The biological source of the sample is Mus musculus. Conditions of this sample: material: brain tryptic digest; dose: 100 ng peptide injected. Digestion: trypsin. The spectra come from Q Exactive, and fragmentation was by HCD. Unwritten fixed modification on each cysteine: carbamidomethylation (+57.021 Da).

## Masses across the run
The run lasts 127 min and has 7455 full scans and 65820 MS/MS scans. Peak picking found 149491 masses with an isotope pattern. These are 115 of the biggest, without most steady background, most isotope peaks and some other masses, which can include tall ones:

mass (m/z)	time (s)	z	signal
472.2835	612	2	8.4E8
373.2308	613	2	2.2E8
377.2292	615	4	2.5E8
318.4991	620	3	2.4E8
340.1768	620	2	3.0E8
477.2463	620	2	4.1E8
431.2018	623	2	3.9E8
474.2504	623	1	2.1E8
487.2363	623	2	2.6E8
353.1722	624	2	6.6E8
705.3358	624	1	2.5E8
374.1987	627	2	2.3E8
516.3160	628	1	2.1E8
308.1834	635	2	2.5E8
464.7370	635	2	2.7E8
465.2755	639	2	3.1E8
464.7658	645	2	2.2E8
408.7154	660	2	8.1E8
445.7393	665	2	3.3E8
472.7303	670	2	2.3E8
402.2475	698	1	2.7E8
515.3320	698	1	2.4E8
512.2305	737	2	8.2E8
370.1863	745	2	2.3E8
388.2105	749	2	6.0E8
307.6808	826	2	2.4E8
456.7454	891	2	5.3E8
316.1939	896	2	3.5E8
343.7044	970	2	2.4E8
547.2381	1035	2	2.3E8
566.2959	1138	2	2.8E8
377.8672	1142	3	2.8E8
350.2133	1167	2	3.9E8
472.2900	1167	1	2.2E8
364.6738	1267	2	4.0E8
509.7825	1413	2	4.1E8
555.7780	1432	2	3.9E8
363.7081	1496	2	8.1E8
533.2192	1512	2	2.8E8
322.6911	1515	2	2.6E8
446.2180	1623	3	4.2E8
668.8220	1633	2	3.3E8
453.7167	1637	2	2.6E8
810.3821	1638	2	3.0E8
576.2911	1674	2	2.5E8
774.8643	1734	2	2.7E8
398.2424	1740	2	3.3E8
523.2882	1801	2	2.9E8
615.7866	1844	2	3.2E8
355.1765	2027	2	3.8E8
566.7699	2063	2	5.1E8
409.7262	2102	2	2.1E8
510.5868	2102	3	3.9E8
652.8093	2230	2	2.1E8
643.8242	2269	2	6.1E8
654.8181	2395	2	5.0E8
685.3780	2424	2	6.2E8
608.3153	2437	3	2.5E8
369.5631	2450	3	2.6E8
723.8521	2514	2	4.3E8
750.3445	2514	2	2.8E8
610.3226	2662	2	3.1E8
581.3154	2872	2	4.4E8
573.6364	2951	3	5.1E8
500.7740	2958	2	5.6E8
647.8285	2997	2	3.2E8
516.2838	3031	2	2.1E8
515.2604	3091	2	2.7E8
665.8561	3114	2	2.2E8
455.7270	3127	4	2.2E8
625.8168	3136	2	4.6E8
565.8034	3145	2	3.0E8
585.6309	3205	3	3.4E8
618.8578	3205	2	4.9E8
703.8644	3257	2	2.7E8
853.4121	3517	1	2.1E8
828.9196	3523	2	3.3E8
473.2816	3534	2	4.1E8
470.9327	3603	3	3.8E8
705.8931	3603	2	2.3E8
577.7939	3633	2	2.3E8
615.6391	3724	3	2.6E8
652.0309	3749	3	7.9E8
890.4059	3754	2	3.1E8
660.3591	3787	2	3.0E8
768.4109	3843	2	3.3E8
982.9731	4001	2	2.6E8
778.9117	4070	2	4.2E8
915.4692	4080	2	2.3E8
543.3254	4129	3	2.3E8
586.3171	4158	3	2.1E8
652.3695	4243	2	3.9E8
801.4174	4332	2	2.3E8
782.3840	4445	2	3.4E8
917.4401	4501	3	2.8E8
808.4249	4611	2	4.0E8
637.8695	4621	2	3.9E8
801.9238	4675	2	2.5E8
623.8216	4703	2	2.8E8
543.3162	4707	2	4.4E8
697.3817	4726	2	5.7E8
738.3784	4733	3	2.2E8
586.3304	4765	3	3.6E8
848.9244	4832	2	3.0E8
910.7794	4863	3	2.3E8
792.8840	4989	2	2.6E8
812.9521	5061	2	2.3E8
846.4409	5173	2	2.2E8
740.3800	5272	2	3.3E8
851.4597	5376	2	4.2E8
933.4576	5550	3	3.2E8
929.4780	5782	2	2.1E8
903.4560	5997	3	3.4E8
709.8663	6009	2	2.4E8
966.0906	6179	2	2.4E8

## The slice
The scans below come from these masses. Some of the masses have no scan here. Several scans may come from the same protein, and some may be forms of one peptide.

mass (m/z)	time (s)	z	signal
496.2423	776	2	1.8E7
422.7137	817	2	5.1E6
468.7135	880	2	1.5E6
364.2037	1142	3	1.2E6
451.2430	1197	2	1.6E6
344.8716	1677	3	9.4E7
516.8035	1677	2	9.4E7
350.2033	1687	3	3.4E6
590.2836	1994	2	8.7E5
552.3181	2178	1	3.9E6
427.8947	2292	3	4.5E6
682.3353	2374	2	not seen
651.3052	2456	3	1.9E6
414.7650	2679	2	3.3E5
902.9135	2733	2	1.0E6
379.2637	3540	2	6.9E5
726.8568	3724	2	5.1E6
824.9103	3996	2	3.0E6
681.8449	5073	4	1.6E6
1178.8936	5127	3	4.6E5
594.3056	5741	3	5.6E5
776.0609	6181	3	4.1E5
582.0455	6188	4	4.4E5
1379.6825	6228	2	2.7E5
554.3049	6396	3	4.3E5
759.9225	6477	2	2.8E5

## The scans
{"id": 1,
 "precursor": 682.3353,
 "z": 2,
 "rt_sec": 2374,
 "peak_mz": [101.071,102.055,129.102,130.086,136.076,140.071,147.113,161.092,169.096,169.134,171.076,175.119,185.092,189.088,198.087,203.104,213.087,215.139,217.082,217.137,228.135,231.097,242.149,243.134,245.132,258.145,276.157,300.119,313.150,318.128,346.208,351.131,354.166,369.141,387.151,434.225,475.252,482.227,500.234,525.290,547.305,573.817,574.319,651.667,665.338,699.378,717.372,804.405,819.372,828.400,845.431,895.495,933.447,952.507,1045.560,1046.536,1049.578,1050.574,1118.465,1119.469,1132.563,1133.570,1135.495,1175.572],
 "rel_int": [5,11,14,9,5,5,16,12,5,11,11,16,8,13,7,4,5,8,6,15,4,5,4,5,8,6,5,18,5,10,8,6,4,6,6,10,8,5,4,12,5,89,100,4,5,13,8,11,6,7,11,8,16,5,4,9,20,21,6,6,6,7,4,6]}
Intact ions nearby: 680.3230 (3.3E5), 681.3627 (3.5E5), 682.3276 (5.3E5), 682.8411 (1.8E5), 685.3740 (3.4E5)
What each peak is:
m/z 147.113: y1+
m/z 276.157: y2+
m/z 434.225: y4+
m/z 547.305: y5+
m/z 804.405: y7+
m/z 933.447: y8+
m/z 1046.536: y9+
m/z 1175.572: y10+
m/z 189.088: b2+
m/z 318.128: b3+
m/z 129.102: y1-H2O+
m/z 130.086: y1-NH3+
m/z 258.145: y2-H2O+
m/z 171.076: b2-H2O+
m/z 300.119: b3-H2O+
m/z 161.092: a2+
m/z 369.141: internal EEQ-H2O
m/z 387.151: internal EEQ
m/z 500.234: internal LEEQ
m/z 101.071: imm. Q
m/z 102.055: imm. E
Best match: TSELEEQLSAEK, probability 99%
From: Cortactin-binding protein 2 (Cttnbp2, B9EJA2)
Probably mixed in: GSAPPGPVPEGQIR/2 at m/z 681.37, with y1+ 175.119, b4+ 313.150, y6+ 699.378, y8+ 895.495, y10+ 1049.578

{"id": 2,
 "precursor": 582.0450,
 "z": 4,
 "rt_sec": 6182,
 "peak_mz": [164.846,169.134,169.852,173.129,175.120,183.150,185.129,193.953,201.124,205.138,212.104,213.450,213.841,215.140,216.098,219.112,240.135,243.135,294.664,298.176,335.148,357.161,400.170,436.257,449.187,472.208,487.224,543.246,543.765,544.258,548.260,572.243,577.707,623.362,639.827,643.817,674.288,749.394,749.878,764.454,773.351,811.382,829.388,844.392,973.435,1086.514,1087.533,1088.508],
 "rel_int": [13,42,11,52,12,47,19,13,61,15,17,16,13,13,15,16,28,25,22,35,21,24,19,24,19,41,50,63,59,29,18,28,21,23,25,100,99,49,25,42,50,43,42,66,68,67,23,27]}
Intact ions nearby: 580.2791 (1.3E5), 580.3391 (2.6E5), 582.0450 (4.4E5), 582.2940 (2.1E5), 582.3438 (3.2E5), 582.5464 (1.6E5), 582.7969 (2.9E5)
What each peak is:
m/z 175.120: y1+
m/z 335.148: y2+
m/z 472.208: y3+
m/z 543.246: y4+
m/z 674.288: y5+
m/z 773.351: y6+
m/z 844.392: y7+
m/z 973.435: y8+
m/z 487.224: y8++
m/z 1086.514: y9+
m/z 543.765: y9++
m/z 643.817: y11++
m/z 829.388: b7+
m/z 240.135: b2-H2O+
m/z 436.257: b4-H2O+
m/z 811.382: b7-H2O+
m/z 173.129: internal LS-CO
m/z 201.124: internal LS
m/z 212.104: internal NP
m/z 215.140: internal LE-CO
m/z 216.098: internal TN
m/z 243.135: internal LE
m/z 298.176: internal PLS
m/z 357.161: internal PVC
Best match: EKPVCTNPLSILEAVMAHCR, probability 99%
From: Cortactin-binding protein 2 (Cttnbp2, B9EJA2)

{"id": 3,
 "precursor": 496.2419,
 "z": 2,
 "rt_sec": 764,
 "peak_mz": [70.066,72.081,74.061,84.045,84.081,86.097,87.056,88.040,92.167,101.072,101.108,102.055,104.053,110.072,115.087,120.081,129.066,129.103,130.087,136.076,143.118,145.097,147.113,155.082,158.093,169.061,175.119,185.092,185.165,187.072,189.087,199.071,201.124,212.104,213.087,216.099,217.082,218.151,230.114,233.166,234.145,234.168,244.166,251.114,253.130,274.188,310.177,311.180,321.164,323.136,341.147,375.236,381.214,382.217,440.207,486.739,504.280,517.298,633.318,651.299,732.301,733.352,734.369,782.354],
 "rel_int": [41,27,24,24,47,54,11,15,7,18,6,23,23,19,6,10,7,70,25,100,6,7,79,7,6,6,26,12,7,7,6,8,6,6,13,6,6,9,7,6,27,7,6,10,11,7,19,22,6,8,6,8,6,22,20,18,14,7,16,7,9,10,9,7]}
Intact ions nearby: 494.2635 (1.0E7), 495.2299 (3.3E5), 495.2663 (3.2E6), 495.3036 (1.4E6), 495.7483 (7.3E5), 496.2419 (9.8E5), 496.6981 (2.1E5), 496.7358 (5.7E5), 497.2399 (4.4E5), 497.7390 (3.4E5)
What each peak is:
m/z 175.119: y1+
m/z 274.188: y2+
m/z 375.236: y3+
m/z 504.280: y4+
m/z 633.318: y5+
m/z 734.369: y6+
m/z 187.072: b2+
m/z 158.093: y1-NH3+
m/z 169.061: b2-H2O+
m/z 341.147: b4-H2O+
m/z 102.055: a1+
m/z 230.114: a3+
m/z 72.081: imm. V
m/z 74.061: imm. T
m/z 84.045: imm. E-H2O
Best match: EGATEETVR, probability 99%
From: Methylthioribose-1-phosphate isomerase (Mri1, Q9CQT1)

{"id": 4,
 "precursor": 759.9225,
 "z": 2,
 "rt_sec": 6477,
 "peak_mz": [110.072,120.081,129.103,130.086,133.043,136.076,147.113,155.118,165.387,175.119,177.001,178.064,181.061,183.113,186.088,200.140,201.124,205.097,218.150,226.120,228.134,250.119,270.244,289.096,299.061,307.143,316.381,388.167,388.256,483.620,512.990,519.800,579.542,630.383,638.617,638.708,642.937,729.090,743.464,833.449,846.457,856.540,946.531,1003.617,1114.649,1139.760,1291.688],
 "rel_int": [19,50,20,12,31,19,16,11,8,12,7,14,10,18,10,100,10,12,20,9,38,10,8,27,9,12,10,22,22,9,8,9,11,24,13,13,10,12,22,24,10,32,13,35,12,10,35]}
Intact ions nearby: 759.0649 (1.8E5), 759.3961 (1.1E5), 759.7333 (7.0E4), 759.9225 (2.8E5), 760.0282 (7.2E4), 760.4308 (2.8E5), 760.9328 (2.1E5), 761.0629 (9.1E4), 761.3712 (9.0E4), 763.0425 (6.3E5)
What each peak is:
m/z 147.113: y1+
m/z 218.150: y2+
m/z 388.256: y4+
m/z 630.383: y6+
m/z 743.464: y7+
m/z 856.540: y8+
m/z 1003.617: y9+
m/z 228.134: b2+
m/z 388.167: b3+
m/z 129.103: y1-H2O+
m/z 130.086: y1-NH3+
m/z 201.124: y2-NH3+
m/z 1114.649: y10-NH3+
m/z 200.140: a2+
m/z 289.096: internal CQ
m/z 120.081: imm. F
m/z 133.043: imm. C(cam)
Best match: NICQFLIEIGLAK, probability 99%
From: Eukaryotic translation initiation factor 1 (Eif1, P48024)

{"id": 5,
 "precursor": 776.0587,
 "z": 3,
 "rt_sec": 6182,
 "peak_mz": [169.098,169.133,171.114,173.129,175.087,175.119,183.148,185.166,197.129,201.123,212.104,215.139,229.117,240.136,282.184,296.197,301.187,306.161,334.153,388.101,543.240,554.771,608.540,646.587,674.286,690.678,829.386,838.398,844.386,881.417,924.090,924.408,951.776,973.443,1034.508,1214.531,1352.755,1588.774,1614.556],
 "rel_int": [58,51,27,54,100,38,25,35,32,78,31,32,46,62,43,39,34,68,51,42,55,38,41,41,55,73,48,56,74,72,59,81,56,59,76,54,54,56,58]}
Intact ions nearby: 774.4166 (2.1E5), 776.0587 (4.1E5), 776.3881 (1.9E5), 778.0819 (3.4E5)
What each peak is:
m/z 175.119: y1+
m/z 543.240: y4+
m/z 674.286: y5+
m/z 844.386: y7+
m/z 973.443: y8+
m/z 1034.508: y18++
m/z 829.386: b7+
m/z 240.136: b2-H2O+
m/z 169.098: b3-H2O++
m/z 554.771: b10-H2O++
Best match: EKPVCTNPLSILEAVMAHCR with an M+1 precursor, probability 90%
From: Cortactin-binding protein 2 (Cttnbp2, B9EJA2)

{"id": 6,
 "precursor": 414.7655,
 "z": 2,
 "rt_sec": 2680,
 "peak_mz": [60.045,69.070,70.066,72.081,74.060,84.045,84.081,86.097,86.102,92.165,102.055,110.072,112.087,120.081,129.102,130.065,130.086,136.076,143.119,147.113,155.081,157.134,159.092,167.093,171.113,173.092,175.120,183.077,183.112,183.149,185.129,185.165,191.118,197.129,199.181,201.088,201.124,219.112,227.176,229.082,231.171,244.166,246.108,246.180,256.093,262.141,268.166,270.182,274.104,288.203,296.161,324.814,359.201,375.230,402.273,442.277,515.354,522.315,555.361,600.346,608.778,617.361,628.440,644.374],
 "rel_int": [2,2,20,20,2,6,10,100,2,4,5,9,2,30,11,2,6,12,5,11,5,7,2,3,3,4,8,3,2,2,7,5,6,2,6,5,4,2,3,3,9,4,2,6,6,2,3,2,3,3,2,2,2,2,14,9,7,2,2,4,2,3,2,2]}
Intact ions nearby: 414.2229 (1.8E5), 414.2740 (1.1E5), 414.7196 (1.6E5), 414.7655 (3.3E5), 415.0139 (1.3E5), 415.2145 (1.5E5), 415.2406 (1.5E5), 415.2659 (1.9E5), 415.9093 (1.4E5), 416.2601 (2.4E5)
What each peak is:
m/z 147.113: y1+
m/z 246.180: y2+
m/z 402.273: y4+
m/z 515.354: y5+
m/z 628.440: y6+
m/z 201.088: b2+
m/z 129.102: y1-H2O+
m/z 130.086: y1-NH3+
m/z 183.077: b2-H2O+
m/z 296.161: b3-H2O+
m/z 102.055: a1+
m/z 173.092: a2+
m/z 143.119: internal IG-CO
m/z 157.134: internal AI-CO
m/z 171.113: internal IG
m/z 185.129: internal AI
m/z 199.181: internal II-CO
m/z 227.176: internal II
m/z 270.182: internal IGV
m/z 72.081: imm. V
m/z 84.045: imm. E-H2O
m/z 84.081: imm. K-NH3
m/z 86.097: imm. L/I
Best match: EAIIGVVK, probability 98%
From: Myocardin-related transcription factor B (Mrtfb, P59759)

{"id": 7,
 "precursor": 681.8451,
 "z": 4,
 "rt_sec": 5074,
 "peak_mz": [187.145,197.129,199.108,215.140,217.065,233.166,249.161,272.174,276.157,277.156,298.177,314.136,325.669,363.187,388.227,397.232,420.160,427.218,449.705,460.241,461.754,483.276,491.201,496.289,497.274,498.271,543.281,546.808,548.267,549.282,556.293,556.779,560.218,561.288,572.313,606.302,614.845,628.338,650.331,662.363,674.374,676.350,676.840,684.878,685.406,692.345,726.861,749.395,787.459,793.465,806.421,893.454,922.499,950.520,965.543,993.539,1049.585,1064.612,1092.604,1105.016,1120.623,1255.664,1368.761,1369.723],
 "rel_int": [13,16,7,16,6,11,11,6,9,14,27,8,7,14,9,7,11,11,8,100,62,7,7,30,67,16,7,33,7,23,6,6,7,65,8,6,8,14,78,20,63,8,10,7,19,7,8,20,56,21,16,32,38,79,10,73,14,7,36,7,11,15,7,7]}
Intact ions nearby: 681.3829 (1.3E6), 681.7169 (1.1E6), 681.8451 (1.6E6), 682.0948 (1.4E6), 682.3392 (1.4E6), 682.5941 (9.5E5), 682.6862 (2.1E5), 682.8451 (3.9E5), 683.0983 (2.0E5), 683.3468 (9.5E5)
What each peak is:
m/z 549.282: y4+
m/z 650.331: y5+
m/z 325.669: y5++
m/z 749.395: y6+
m/z 806.421: y7+
m/z 893.454: y8+
m/z 215.140: b2+
m/z 197.129: b2-H2O+
m/z 298.177: b3-H2O+
m/z 187.145: a2+
Best match: LTTPTYGDLNHLVSATM[+15.9949]SGVTTCLR, probability 90%
From: Tubulin beta-4B chain (Tubb4b, P68372) (or a close relative)

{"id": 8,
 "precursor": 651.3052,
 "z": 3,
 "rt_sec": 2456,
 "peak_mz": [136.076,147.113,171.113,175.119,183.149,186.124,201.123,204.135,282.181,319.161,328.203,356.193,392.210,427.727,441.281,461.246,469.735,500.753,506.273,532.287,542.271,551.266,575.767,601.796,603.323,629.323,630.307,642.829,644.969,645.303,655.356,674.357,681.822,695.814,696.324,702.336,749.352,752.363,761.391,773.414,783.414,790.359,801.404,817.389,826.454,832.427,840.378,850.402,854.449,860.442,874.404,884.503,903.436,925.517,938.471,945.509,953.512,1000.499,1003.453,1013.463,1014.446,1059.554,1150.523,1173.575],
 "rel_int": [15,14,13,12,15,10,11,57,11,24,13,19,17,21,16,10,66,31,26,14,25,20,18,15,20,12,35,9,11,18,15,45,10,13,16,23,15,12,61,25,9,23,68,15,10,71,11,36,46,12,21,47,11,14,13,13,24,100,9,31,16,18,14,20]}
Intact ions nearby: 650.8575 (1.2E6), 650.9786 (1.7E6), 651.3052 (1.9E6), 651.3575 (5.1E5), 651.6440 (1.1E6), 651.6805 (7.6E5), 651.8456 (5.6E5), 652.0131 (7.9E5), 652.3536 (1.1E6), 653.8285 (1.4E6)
What each peak is:
m/z 147.113: y1+
m/z 204.135: y2+
m/z 319.161: y3+
m/z 749.352: y7+
m/z 850.402: y8+
m/z 1013.463: y9+
m/z 1150.523: y10+
m/z 575.767: y10++
m/z 702.336: b6+
m/z 801.404: b7+
m/z 938.471: b8+
m/z 469.735: b8++
m/z 551.266: b9++
m/z 601.796: b10++
m/z 630.307: b11++
m/z 695.814: b12++
m/z 752.363: b13++
m/z 874.404: b15++
m/z 186.124: y2-H2O+
m/z 773.414: a7+
m/z 644.969: prec-H2O+++
m/z 645.303: prec-NH3+++
m/z 136.076: imm. Y
Best match: RGQTCVVHYTGMLEDGK with an M+1 precursor, probability 90%
From: Peptidyl-prolyl cis-trans isomerase FKBP1A (Fkbp1a, P26883)

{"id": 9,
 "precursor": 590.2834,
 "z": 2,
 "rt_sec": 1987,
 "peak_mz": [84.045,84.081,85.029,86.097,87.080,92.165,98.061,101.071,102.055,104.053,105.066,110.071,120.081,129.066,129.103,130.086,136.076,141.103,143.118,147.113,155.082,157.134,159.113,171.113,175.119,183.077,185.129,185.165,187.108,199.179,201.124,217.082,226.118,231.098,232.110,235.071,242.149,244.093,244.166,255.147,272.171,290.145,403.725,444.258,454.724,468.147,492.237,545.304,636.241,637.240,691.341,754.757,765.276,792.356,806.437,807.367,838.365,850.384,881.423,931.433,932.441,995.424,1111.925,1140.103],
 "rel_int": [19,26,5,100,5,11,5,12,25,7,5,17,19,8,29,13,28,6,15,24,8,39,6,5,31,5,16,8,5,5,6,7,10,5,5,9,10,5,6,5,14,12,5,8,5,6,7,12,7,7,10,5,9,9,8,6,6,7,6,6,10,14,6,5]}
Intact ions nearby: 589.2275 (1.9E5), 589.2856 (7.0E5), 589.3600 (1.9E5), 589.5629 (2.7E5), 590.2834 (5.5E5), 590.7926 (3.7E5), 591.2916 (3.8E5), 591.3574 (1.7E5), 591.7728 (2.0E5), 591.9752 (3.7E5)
What each peak is:
m/z 175.119: y1+
m/z 272.171: y2+
m/z 444.258: y4+
m/z 545.304: y5+
m/z 807.367: y7+
m/z 995.424: y9+
m/z 185.129: b2+
m/z 242.149: b3+
m/z 255.147: y2-NH3+
m/z 931.433: y9-CH4SO+
m/z 157.134: a2+
m/z 86.097: imm. L/I
m/z 104.053: imm. M
Best match: ALGMDM[+15.9949]TTAPR, probability 98%
From: Protein bassoon (Bsn, O88737)

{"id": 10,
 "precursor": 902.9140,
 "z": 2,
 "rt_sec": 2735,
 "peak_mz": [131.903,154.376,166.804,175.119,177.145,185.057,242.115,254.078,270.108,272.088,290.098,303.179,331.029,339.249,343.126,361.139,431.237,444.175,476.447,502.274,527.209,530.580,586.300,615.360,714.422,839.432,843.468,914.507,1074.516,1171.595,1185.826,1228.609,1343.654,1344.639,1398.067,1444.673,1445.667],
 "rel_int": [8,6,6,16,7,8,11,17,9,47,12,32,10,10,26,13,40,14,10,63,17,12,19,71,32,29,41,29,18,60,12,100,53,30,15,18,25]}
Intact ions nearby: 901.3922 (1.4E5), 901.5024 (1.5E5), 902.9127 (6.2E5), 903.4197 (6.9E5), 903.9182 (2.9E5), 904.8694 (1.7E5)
What each peak is:
m/z 175.119: y1+
m/z 303.179: y2+
m/z 431.237: y3+
m/z 502.274: y4+
m/z 615.360: y5+
m/z 714.422: y6+
m/z 843.468: y7+
m/z 914.507: y8+
m/z 1171.595: y10+
m/z 586.300: y10++
m/z 1228.609: y11+
m/z 1343.654: y12+
m/z 1444.673: y13+
m/z 290.098: b3+
m/z 361.139: b4+
m/z 185.057: b2-H2O+
m/z 272.088: b3-H2O+
m/z 343.126: b4-H2O+
m/z 444.175: b5-H2O+
m/z 270.108: internal DGP
m/z 1445.667: y13+ iso1
Best match: DSSATDGPCAEVLAQQR, probability 99%
From: RasGAP-activating-like protein 1 (Rasal1, Q9Z268)

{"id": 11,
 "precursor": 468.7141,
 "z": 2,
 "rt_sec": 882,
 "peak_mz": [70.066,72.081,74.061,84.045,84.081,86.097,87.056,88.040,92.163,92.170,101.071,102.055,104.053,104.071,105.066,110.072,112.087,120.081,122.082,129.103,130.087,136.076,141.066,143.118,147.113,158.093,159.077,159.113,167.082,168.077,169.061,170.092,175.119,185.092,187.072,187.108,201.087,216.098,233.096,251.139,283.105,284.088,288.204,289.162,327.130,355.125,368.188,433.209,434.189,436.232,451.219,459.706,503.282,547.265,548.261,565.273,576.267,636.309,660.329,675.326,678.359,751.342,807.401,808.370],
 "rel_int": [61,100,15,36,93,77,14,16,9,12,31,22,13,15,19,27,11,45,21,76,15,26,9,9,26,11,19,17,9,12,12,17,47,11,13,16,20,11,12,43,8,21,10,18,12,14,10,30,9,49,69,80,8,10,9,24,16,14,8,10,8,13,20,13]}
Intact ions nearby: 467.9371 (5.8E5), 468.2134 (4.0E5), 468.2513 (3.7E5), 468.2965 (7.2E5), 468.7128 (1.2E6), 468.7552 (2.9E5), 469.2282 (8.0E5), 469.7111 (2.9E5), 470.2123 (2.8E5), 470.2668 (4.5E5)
What each peak is:
m/z 175.119: y1+
m/z 289.162: y2+
m/z 436.232: y3+
m/z 565.273: y4+
m/z 636.309: y5+
m/z 751.342: y6+
m/z 547.265: y4-H2O+
m/z 168.077: b2-H2O+
m/z 169.061: b2-NH3+
m/z 283.105: b3-H2O+
m/z 284.088: b3-NH3+
m/z 355.125: b4-NH3+
m/z 101.071: a1+
m/z 158.093: a2+
m/z 459.706: prec-H2O++
m/z 84.045: imm. E-H2O
m/z 87.056: imm. N
m/z 88.040: imm. D
m/z 102.055: imm. E
m/z 112.087: imm. R-NH3
m/z 120.081: imm. F
Best match: QGDAEFNR, probability 99%
From: Alpha-actinin-4 (Actn4, P57780)

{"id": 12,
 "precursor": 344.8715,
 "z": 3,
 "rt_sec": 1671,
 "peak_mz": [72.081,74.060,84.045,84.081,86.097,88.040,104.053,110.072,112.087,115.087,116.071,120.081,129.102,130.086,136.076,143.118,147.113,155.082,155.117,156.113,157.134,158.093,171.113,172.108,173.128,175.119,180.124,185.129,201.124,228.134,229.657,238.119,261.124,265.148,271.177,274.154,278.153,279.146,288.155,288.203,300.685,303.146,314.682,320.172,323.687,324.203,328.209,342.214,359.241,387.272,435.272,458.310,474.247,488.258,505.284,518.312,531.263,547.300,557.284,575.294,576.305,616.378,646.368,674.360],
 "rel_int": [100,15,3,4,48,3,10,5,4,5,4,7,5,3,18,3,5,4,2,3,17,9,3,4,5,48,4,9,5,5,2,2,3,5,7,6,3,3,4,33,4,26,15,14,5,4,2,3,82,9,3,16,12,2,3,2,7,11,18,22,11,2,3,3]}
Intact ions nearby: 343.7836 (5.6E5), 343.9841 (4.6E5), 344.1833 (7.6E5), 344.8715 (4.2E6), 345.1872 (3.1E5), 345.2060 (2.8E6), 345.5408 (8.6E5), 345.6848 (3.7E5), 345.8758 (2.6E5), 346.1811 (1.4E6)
What each peak is:
m/z 175.119: y1+
m/z 288.203: y2+
m/z 359.241: y3+
m/z 180.124: y3++
m/z 458.310: y4+
m/z 229.657: y4++
m/z 616.378: y6+
m/z 435.272: y8++
m/z 320.172: b2+
m/z 474.247: b4+
m/z 575.294: b5+
m/z 674.360: b6+
m/z 158.093: y1-NH3+
m/z 271.177: y2-NH3+
m/z 342.214: y3-NH3+
m/z 303.146: b2-NH3+
m/z 557.284: b5-H2O+
m/z 279.146: b5-H2O++
m/z 547.300: a5+
m/z 646.368: a6+
m/z 143.118: internal VA-CO
m/z 155.082: internal PG
m/z 157.134: internal AL-CO
m/z 171.113: internal VA
m/z 173.128: internal TV-CO
m/z 185.129: internal AL
m/z 201.124: internal TV
m/z 72.081: imm. V
m/z 74.060: imm. T
m/z 86.097: imm. L/I
m/z 112.087: imm. R-NH3
m/z 136.076: imm. Y
Best match: YRPGTVALR, probability 99%
From: Histone H3.3 (H3-3a, P84244) (or a close relative)

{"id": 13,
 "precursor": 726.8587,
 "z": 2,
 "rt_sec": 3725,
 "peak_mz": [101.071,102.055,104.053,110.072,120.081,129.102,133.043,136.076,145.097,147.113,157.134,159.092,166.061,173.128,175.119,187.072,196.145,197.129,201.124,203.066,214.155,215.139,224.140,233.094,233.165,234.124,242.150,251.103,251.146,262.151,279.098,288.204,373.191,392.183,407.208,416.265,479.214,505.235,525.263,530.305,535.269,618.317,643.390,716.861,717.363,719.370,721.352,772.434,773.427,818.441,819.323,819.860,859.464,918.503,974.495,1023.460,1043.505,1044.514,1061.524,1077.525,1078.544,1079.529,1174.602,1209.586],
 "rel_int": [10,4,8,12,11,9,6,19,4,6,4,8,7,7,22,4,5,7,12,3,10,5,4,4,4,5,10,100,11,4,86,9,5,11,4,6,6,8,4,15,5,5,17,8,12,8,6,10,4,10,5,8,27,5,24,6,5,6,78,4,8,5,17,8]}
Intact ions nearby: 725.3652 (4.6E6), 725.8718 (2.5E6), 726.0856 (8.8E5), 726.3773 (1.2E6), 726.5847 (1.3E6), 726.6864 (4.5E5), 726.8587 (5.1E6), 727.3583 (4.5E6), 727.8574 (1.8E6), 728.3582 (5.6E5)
What each peak is:
m/z 175.119: y1+
m/z 288.204: y2+
m/z 416.265: y3+
m/z 530.305: y4+
m/z 643.390: y5+
m/z 772.434: y6+
m/z 859.464: y7+
m/z 974.495: y8+
m/z 1061.524: y9+
m/z 1174.602: y10+
m/z 279.098: b2+
m/z 392.183: b3+
m/z 479.214: b4+
m/z 1043.505: y9-H2O+
m/z 251.103: a2+
m/z 173.128: internal LS-CO
m/z 201.124: internal LS
m/z 203.066: internal SD
m/z 214.155: internal QL-CO
m/z 242.150: internal QL
m/z 101.071: imm. Q
m/z 102.055: imm. E
m/z 136.076: imm. Y
m/z 1044.514: y9-H2O+ iso1
Best match: DYLSDSELNQLR, probability 99%
From: Protein bassoon (Bsn, O88737)

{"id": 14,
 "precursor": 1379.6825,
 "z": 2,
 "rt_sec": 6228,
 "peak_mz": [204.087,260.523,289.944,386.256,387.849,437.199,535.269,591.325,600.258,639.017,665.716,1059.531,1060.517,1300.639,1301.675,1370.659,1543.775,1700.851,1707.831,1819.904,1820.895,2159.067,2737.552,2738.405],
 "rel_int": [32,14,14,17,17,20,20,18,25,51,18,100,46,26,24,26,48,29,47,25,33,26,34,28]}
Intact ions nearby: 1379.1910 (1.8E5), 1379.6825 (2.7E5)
What each peak is:
m/z 535.269: y4+
m/z 1060.517: y9+
m/z 1301.675: y12+
m/z 1707.831: y15+
m/z 1820.895: y16+
m/z 2159.067: y20+
m/z 600.258: b7+
m/z 1370.659: prec-H2O++
Best match: APSAGTDGPLALYGWGALPAEN[+0.9840]ISLCR, probability 40%; or another sequence or form, probability 60%
From: Protein bassoon (Bsn, O88737), if the peptide is right

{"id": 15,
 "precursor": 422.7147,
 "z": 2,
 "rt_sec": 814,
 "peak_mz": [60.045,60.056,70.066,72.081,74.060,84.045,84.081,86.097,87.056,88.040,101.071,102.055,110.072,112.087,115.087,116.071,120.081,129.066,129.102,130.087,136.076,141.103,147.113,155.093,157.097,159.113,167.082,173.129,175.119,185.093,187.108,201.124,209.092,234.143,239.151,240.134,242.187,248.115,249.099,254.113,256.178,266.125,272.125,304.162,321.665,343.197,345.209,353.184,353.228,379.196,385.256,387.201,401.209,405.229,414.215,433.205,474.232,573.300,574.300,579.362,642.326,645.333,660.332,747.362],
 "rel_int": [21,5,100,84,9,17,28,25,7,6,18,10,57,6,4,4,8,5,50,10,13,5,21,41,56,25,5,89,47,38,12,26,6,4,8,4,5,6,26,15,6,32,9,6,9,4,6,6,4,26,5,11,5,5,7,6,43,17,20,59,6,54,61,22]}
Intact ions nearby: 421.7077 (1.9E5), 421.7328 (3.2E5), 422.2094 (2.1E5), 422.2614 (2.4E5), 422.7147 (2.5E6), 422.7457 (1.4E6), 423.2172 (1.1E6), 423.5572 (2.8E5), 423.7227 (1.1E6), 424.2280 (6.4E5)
What each peak is:
m/z 175.119: y1+
m/z 387.201: y3+
m/z 474.232: y4+
m/z 573.300: y5+
m/z 660.332: y6+
m/z 379.196: y7++
m/z 185.093: b2+
m/z 272.125: b3+
m/z 642.326: y6-H2O+
m/z 321.665: y6-H2O++
m/z 167.082: b2-H2O+
m/z 254.113: b3-H2O+
m/z 353.184: b4-H2O+
m/z 60.045: a1+
m/z 157.097: a2+
m/z 159.113: internal SV-CO
m/z 187.108: internal SV
m/z 70.066: imm. P
m/z 72.081: imm. V
m/z 88.040: imm. D
m/z 112.087: imm. R-NH3
Best match: SPSVSPDR, probability 99%
From: Protein bassoon (Bsn, O88737)

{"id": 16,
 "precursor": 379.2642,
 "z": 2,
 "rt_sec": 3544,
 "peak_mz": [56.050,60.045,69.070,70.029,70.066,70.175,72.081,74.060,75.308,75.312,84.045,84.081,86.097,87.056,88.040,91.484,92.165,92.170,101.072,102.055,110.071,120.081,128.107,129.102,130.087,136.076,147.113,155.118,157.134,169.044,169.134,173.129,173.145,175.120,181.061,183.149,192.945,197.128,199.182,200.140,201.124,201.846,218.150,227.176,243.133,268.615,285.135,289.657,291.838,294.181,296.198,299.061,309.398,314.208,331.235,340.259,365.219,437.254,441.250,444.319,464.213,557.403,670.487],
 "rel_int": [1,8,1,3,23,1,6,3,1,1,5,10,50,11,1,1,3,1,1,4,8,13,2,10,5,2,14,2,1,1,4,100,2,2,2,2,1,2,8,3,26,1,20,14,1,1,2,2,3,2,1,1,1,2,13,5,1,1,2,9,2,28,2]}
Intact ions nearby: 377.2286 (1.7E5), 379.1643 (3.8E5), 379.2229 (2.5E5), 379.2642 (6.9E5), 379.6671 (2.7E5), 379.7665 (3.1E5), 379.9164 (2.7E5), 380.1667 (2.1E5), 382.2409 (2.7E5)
What each peak is:
m/z 147.113: y1+
m/z 218.150: y2+
m/z 331.235: y3+
m/z 444.319: y4+
m/z 557.403: y5+
m/z 670.487: y6+
m/z 201.124: b2+
m/z 314.208: b3+
m/z 129.102: y1-H2O+
m/z 130.087: y1-NH3+
m/z 200.140: y2-H2O+
m/z 296.198: b3-H2O+
m/z 60.045: a1+
m/z 173.129: a2+
m/z 199.182: internal LL-CO
m/z 227.176: internal LL
m/z 340.259: internal LLL
m/z 84.081: imm. K-NH3
m/z 86.097: imm. L/I
Best match: SLLLLAK, probability 98%
From: RasGAP-activating-like protein 1 (Rasal1, Q9Z268)

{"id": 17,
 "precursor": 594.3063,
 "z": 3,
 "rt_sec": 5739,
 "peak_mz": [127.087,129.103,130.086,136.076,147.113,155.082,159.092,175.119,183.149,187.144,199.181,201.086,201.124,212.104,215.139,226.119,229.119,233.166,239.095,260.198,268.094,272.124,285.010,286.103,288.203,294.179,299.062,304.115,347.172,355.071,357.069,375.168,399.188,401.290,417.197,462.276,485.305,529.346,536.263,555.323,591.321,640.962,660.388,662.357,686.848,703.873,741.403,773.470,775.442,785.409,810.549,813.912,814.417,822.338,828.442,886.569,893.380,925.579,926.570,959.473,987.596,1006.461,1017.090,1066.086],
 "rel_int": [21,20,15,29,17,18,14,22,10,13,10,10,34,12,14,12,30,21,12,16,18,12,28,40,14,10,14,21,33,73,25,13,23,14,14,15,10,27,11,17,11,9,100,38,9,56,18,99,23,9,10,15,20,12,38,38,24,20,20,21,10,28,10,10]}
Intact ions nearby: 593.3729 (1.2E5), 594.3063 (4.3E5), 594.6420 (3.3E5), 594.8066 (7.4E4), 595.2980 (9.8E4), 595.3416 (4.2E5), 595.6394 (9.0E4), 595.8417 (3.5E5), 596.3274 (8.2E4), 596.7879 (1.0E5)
What each peak is:
m/z 147.113: y1+
m/z 260.198: y2+
m/z 462.276: y4+
m/z 591.321: y5+
m/z 662.357: y6+
m/z 775.442: y7+
m/z 703.873: y13++
m/z 785.409: y14++
m/z 813.912: y15++
m/z 155.082: b2+
m/z 212.104: b3+
m/z 375.168: b4+
m/z 822.338: b8+
m/z 893.380: b9+
m/z 1006.461: b10+
m/z 129.103: y1-H2O+
m/z 130.086: y1-NH3+
m/z 127.087: a2+
m/z 347.172: a4+
m/z 272.124: internal AEA
m/z 136.076: imm. Y
m/z 814.417: y15++ iso1
Best match: GPGYPQAEALLAEAMLK, carrying a sodium ion in place of a proton (+21.982 Da) at an undetermined site, probability 90%
From: Endophilin-A1 (Sh3gl2, Q62420)

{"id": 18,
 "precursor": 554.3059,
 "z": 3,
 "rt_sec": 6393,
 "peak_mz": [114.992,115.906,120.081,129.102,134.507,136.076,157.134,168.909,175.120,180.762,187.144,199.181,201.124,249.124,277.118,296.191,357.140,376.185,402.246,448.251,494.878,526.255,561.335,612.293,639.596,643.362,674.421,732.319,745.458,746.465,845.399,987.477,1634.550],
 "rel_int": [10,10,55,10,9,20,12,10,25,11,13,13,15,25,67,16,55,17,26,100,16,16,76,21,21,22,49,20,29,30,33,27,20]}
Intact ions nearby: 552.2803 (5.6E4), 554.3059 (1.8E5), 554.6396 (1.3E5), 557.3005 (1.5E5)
What each peak is:
m/z 175.120: y1+
m/z 448.251: y4+
m/z 561.335: y5+
m/z 674.421: y6+
m/z 745.458: y7+
m/z 643.362: y13++
m/z 277.118: b2+
m/z 376.185: b3+
m/z 732.319: b7+
m/z 845.399: b8+
m/z 987.477: b10+
m/z 249.124: a2+
m/z 201.124: internal LS
m/z 357.140: internal PSGD
m/z 120.081: imm. F
Best match: FEVPSGDLAALLSSVR, probability 99%
From: Tyrosine 3-monooxygenase (Th, P24529)

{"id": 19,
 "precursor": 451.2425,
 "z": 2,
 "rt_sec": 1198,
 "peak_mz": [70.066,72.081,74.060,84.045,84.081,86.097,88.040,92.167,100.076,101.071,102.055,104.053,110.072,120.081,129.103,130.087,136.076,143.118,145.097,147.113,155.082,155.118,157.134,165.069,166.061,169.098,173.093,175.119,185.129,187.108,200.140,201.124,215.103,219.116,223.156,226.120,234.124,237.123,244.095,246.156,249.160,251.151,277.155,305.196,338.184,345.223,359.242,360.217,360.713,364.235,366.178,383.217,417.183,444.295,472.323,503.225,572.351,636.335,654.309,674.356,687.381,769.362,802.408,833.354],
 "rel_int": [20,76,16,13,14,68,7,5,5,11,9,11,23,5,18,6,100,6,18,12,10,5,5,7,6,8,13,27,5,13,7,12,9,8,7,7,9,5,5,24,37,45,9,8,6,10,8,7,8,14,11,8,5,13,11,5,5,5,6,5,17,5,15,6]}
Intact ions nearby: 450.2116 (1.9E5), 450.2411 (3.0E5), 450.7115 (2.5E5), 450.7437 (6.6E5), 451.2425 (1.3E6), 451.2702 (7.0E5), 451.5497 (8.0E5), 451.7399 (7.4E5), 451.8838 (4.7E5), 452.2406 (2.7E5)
What each peak is:
m/z 175.119: y1+
m/z 246.156: y2+
m/z 345.223: y3+
m/z 444.295: y4+
m/z 572.351: y5+
m/z 687.381: y6+
m/z 802.408: y7+
m/z 215.103: b2+
m/z 187.108: a2+
m/z 72.081: imm. V
m/z 84.045: imm. Q-NH3
m/z 88.040: imm. D
m/z 101.071: imm. Q
Best match: VDDQVVAR, probability 99%
From: RasGAP-activating-like protein 1 (Rasal1, Q9Z268)

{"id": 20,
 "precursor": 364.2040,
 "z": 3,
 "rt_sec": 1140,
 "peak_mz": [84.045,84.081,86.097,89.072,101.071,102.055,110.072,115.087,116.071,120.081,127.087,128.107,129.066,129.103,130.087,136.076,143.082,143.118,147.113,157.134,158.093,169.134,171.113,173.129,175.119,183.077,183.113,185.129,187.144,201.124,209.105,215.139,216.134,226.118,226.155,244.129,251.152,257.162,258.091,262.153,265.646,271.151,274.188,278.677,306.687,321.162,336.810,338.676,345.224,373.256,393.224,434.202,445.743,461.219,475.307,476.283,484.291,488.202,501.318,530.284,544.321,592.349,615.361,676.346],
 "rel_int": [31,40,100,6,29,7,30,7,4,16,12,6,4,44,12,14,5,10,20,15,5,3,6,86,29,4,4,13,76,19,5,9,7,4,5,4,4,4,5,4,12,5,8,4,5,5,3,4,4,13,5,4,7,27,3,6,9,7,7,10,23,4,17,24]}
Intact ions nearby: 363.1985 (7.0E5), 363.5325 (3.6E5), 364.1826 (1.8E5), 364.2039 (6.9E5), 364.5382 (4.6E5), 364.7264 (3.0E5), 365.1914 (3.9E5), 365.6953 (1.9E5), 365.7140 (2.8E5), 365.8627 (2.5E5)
What each peak is:
m/z 147.113: y1+
m/z 461.219: y4+
m/z 676.346: y6+
m/z 338.676: y6++
m/z 445.743: y8++
m/z 201.124: b2+
m/z 129.103: y1-H2O+
m/z 130.087: y1-NH3+
m/z 183.113: b2-H2O+
m/z 306.687: b6-H2O++
m/z 173.129: a2+
m/z 84.081: imm. K-NH3
m/z 86.097: imm. L/I
Best match: TVTISKPCGK, probability 90%
From: Pleiotrophin (Ptn, P63089)

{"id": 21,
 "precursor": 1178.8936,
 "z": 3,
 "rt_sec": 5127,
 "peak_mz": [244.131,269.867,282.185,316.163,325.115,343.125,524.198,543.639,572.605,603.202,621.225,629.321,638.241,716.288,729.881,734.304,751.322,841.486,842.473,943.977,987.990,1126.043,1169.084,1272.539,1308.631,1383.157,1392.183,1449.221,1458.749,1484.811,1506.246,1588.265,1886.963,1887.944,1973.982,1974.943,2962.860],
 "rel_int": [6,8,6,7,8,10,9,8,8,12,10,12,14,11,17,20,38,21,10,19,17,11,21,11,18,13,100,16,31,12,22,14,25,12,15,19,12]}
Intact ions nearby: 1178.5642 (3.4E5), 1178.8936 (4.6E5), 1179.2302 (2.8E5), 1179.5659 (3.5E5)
What each peak is:
m/z 841.486: y8+
m/z 1458.749: y15+
m/z 729.881: y15++
m/z 1886.963: y19+
m/z 943.977: y19++
m/z 1973.982: y20+
m/z 1169.084: y23++
m/z 1392.183: y27++
m/z 524.198: b5+
m/z 638.241: b6+
m/z 751.322: b7+
m/z 629.321: y13-NH3++
m/z 343.125: b4-H2O+
m/z 734.304: b7-NH3+
m/z 316.163: internal PAF
Best match: SGSEYNLPAFMSLYSPTETPSGSSTTPSSGRPLK with an M+1 precursor, probability 35%; or another sequence or form, probability 65%
From: Protein bassoon (Bsn, O88737), if the peptide is right

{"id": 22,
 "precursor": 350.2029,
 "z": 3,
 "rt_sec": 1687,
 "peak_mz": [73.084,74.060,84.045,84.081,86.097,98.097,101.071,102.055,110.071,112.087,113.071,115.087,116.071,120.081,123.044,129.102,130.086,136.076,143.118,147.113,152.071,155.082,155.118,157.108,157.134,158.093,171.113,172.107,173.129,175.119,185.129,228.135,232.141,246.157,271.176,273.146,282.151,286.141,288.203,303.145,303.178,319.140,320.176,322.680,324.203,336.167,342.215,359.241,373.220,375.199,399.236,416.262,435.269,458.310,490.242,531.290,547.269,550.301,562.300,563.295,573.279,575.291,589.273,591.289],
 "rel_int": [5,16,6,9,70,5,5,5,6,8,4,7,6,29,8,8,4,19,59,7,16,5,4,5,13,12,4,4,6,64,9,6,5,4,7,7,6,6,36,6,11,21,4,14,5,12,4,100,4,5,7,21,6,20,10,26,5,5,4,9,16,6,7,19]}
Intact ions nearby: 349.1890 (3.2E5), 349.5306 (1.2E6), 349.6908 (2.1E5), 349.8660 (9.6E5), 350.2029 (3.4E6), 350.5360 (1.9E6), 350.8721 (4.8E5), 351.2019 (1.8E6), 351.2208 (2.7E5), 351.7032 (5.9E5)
Compared with scan 12, this peptide measures about 15.99 Da heavier. Recurring here: scan 12's b2+, y1+, y2+, y3+ and y4+. Shifted by that mass: that scan's b4+ to 490.242, b5+ to 591.289.
What each peak is:
m/z 175.119: y1+
m/z 288.203: y2+
m/z 359.241: y3+
m/z 458.310: y4+
m/z 320.176: b2+
m/z 490.242: b4+
m/z 591.289: b5+
m/z 157.108: y1-H2O+
m/z 158.093: y1-NH3+
m/z 271.176: y2-NH3+
m/z 342.215: y3-NH3+
m/z 303.145: b2-NH3+
m/z 573.279: b5-H2O+
m/z 563.295: a5+
m/z 143.118: internal VA-CO
m/z 157.134: internal AL-CO
m/z 171.113: internal VA
m/z 185.129: internal AL
m/z 74.060: imm. T
m/z 86.097: imm. L/I
m/z 112.087: imm. R-NH3
m/z 136.076: imm. Y
Best match: YRP[+15.9949]GTVALR, probability 50%; or another sequence or form, probability 50%
From: Histone H3.3 (H3-3a, P84244) (or a close relative), if the peptide is right

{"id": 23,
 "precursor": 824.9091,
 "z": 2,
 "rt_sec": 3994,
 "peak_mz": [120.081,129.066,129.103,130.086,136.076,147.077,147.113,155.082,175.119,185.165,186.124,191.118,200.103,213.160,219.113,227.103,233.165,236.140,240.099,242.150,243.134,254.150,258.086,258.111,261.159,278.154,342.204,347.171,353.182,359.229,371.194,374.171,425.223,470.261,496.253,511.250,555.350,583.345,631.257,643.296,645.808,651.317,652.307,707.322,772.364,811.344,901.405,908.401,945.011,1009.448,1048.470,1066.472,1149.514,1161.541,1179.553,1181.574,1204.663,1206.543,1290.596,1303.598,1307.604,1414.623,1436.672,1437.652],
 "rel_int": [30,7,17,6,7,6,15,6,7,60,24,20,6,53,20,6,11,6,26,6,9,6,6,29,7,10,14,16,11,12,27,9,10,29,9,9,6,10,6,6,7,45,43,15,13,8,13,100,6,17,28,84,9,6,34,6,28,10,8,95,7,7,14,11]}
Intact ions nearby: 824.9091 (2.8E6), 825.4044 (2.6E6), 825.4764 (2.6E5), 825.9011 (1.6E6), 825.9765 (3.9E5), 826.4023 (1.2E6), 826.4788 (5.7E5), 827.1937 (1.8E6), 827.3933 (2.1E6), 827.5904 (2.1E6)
What each peak is:
m/z 147.113: y1+
m/z 278.154: y2+
m/z 425.223: y3+
m/z 651.317: y5+
m/z 811.344: y6+
m/z 908.401: y7+
m/z 1009.448: y8+
m/z 1066.472: y9+
m/z 1179.553: y10+
m/z 1307.604: y11+
m/z 213.160: b2+
m/z 342.204: b3+
m/z 470.261: b4+
m/z 583.345: b5+
m/z 129.103: y1-H2O+
m/z 130.086: y1-NH3+
m/z 1161.541: y10-H2O+
m/z 1290.596: y11-NH3+
m/z 185.165: a2+
m/z 555.350: a5+
m/z 227.103: internal PE
m/z 240.099: internal EQ-H2O
m/z 242.150: internal QL
m/z 243.134: internal IE
m/z 258.111: internal EQ
m/z 353.182: internal IEQ-H2O
m/z 371.194: internal IEQ
m/z 374.171: internal PEF
m/z 631.257: internal PCPEF
m/z 120.081: imm. F
Best match: VIEQLGTPCPEFMK, probability 99%
From: Stress-activated protein kinase JNK (Mapk10, E9QN59) (or a close relative)
Probably mixed in: FAQPGTFEFEYASR/2 at m/z 825.39, with y1+ 175.119, b2+ 219.113, b3+ 347.171, y4+ 496.253, y6+ 772.364, y7+ 901.405, y8+ 1048.470, y10+ 1206.543, y11+ 1303.598

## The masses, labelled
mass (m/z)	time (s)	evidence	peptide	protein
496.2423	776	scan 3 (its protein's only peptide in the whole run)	EGATEETVR	Mri1 (rests on one peptide)
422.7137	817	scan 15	SPSVSPDR	Bsn
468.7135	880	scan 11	QGDAEFNR	Actn4
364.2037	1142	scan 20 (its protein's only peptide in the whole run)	TVTISKPCGK	Ptn (rests on one peptide)
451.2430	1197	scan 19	VDDQVVAR	Rasal1
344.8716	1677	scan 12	YRPGTVALR	H3-3a (or a close relative)
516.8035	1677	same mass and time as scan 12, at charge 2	YRPGTVALR	H3-3a (or a close relative)
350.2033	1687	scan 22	YRP[+15.9949]GTVALR (uncertain)	H3-3a (or a close relative), if the peptide is right
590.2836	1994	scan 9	ALGMDM[+15.9949]TTAPR	Bsn
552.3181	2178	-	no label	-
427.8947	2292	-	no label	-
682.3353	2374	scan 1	TSELEEQLSAEK	Cttnbp2
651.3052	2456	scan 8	RGQTCVVHYTGMLEDGK with an M+1 precursor	Fkbp1a
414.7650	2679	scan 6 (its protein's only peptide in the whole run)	EAIIGVVK	Mrtfb (rests on one peptide)
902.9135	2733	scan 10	DSSATDGPCAEVLAQQR	Rasal1
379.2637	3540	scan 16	SLLLLAK	Rasal1
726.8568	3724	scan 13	DYLSDSELNQLR	Bsn
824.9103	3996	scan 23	VIEQLGTPCPEFMK	Mapk10 (or a close relative)
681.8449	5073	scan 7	LTTPTYGDLNHLVSATM[+15.9949]SGVTTCLR	Tubb4b (or a close relative)
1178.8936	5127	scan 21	SGSEYNLPAFMSLYSPTETPSGSSTTPSSGRPLK with an M+1 precursor (only a guess)	Bsn, if the peptide is right
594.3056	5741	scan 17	GPGYPQAEALLAEAMLK, carrying a sodium ion in place of a proton (+21.982 Da) at an undetermined site	Sh3gl2
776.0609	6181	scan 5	EKPVCTNPLSILEAVMAHCR with an M+1 precursor	Cttnbp2
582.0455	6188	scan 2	EKPVCTNPLSILEAVMAHCR	Cttnbp2
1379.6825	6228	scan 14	APSAGTDGPLALYGWGALPAEN[+0.9840]ISLCR (only a guess)	Bsn, if the peptide is right
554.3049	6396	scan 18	FEVPSGDLAALLSSVR	Th
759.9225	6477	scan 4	NICQFLIEIGLAK	Eif1

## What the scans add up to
- Scans 1, 2 and 5: 2 peptides of Cortactin-binding protein 2 (Cttnbp2, B9EJA2). These scans cover residues 99-118 and 205-216 of its 1648 residues.
- Scans 9, 13 and 15: 3 peptides of Protein bassoon (Bsn, O88737). These scans cover residues 138-145, 222-232 and 3019-3030 of its 3942 residues. Scans 14 and 21 may belong here too.
- Scans 10, 16 and 19: 3 peptides of RasGAP-activating-like protein 1 (Rasal1, Q9Z268). These scans cover residues 34-41, 497-503 and 759-775 of its 799 residues.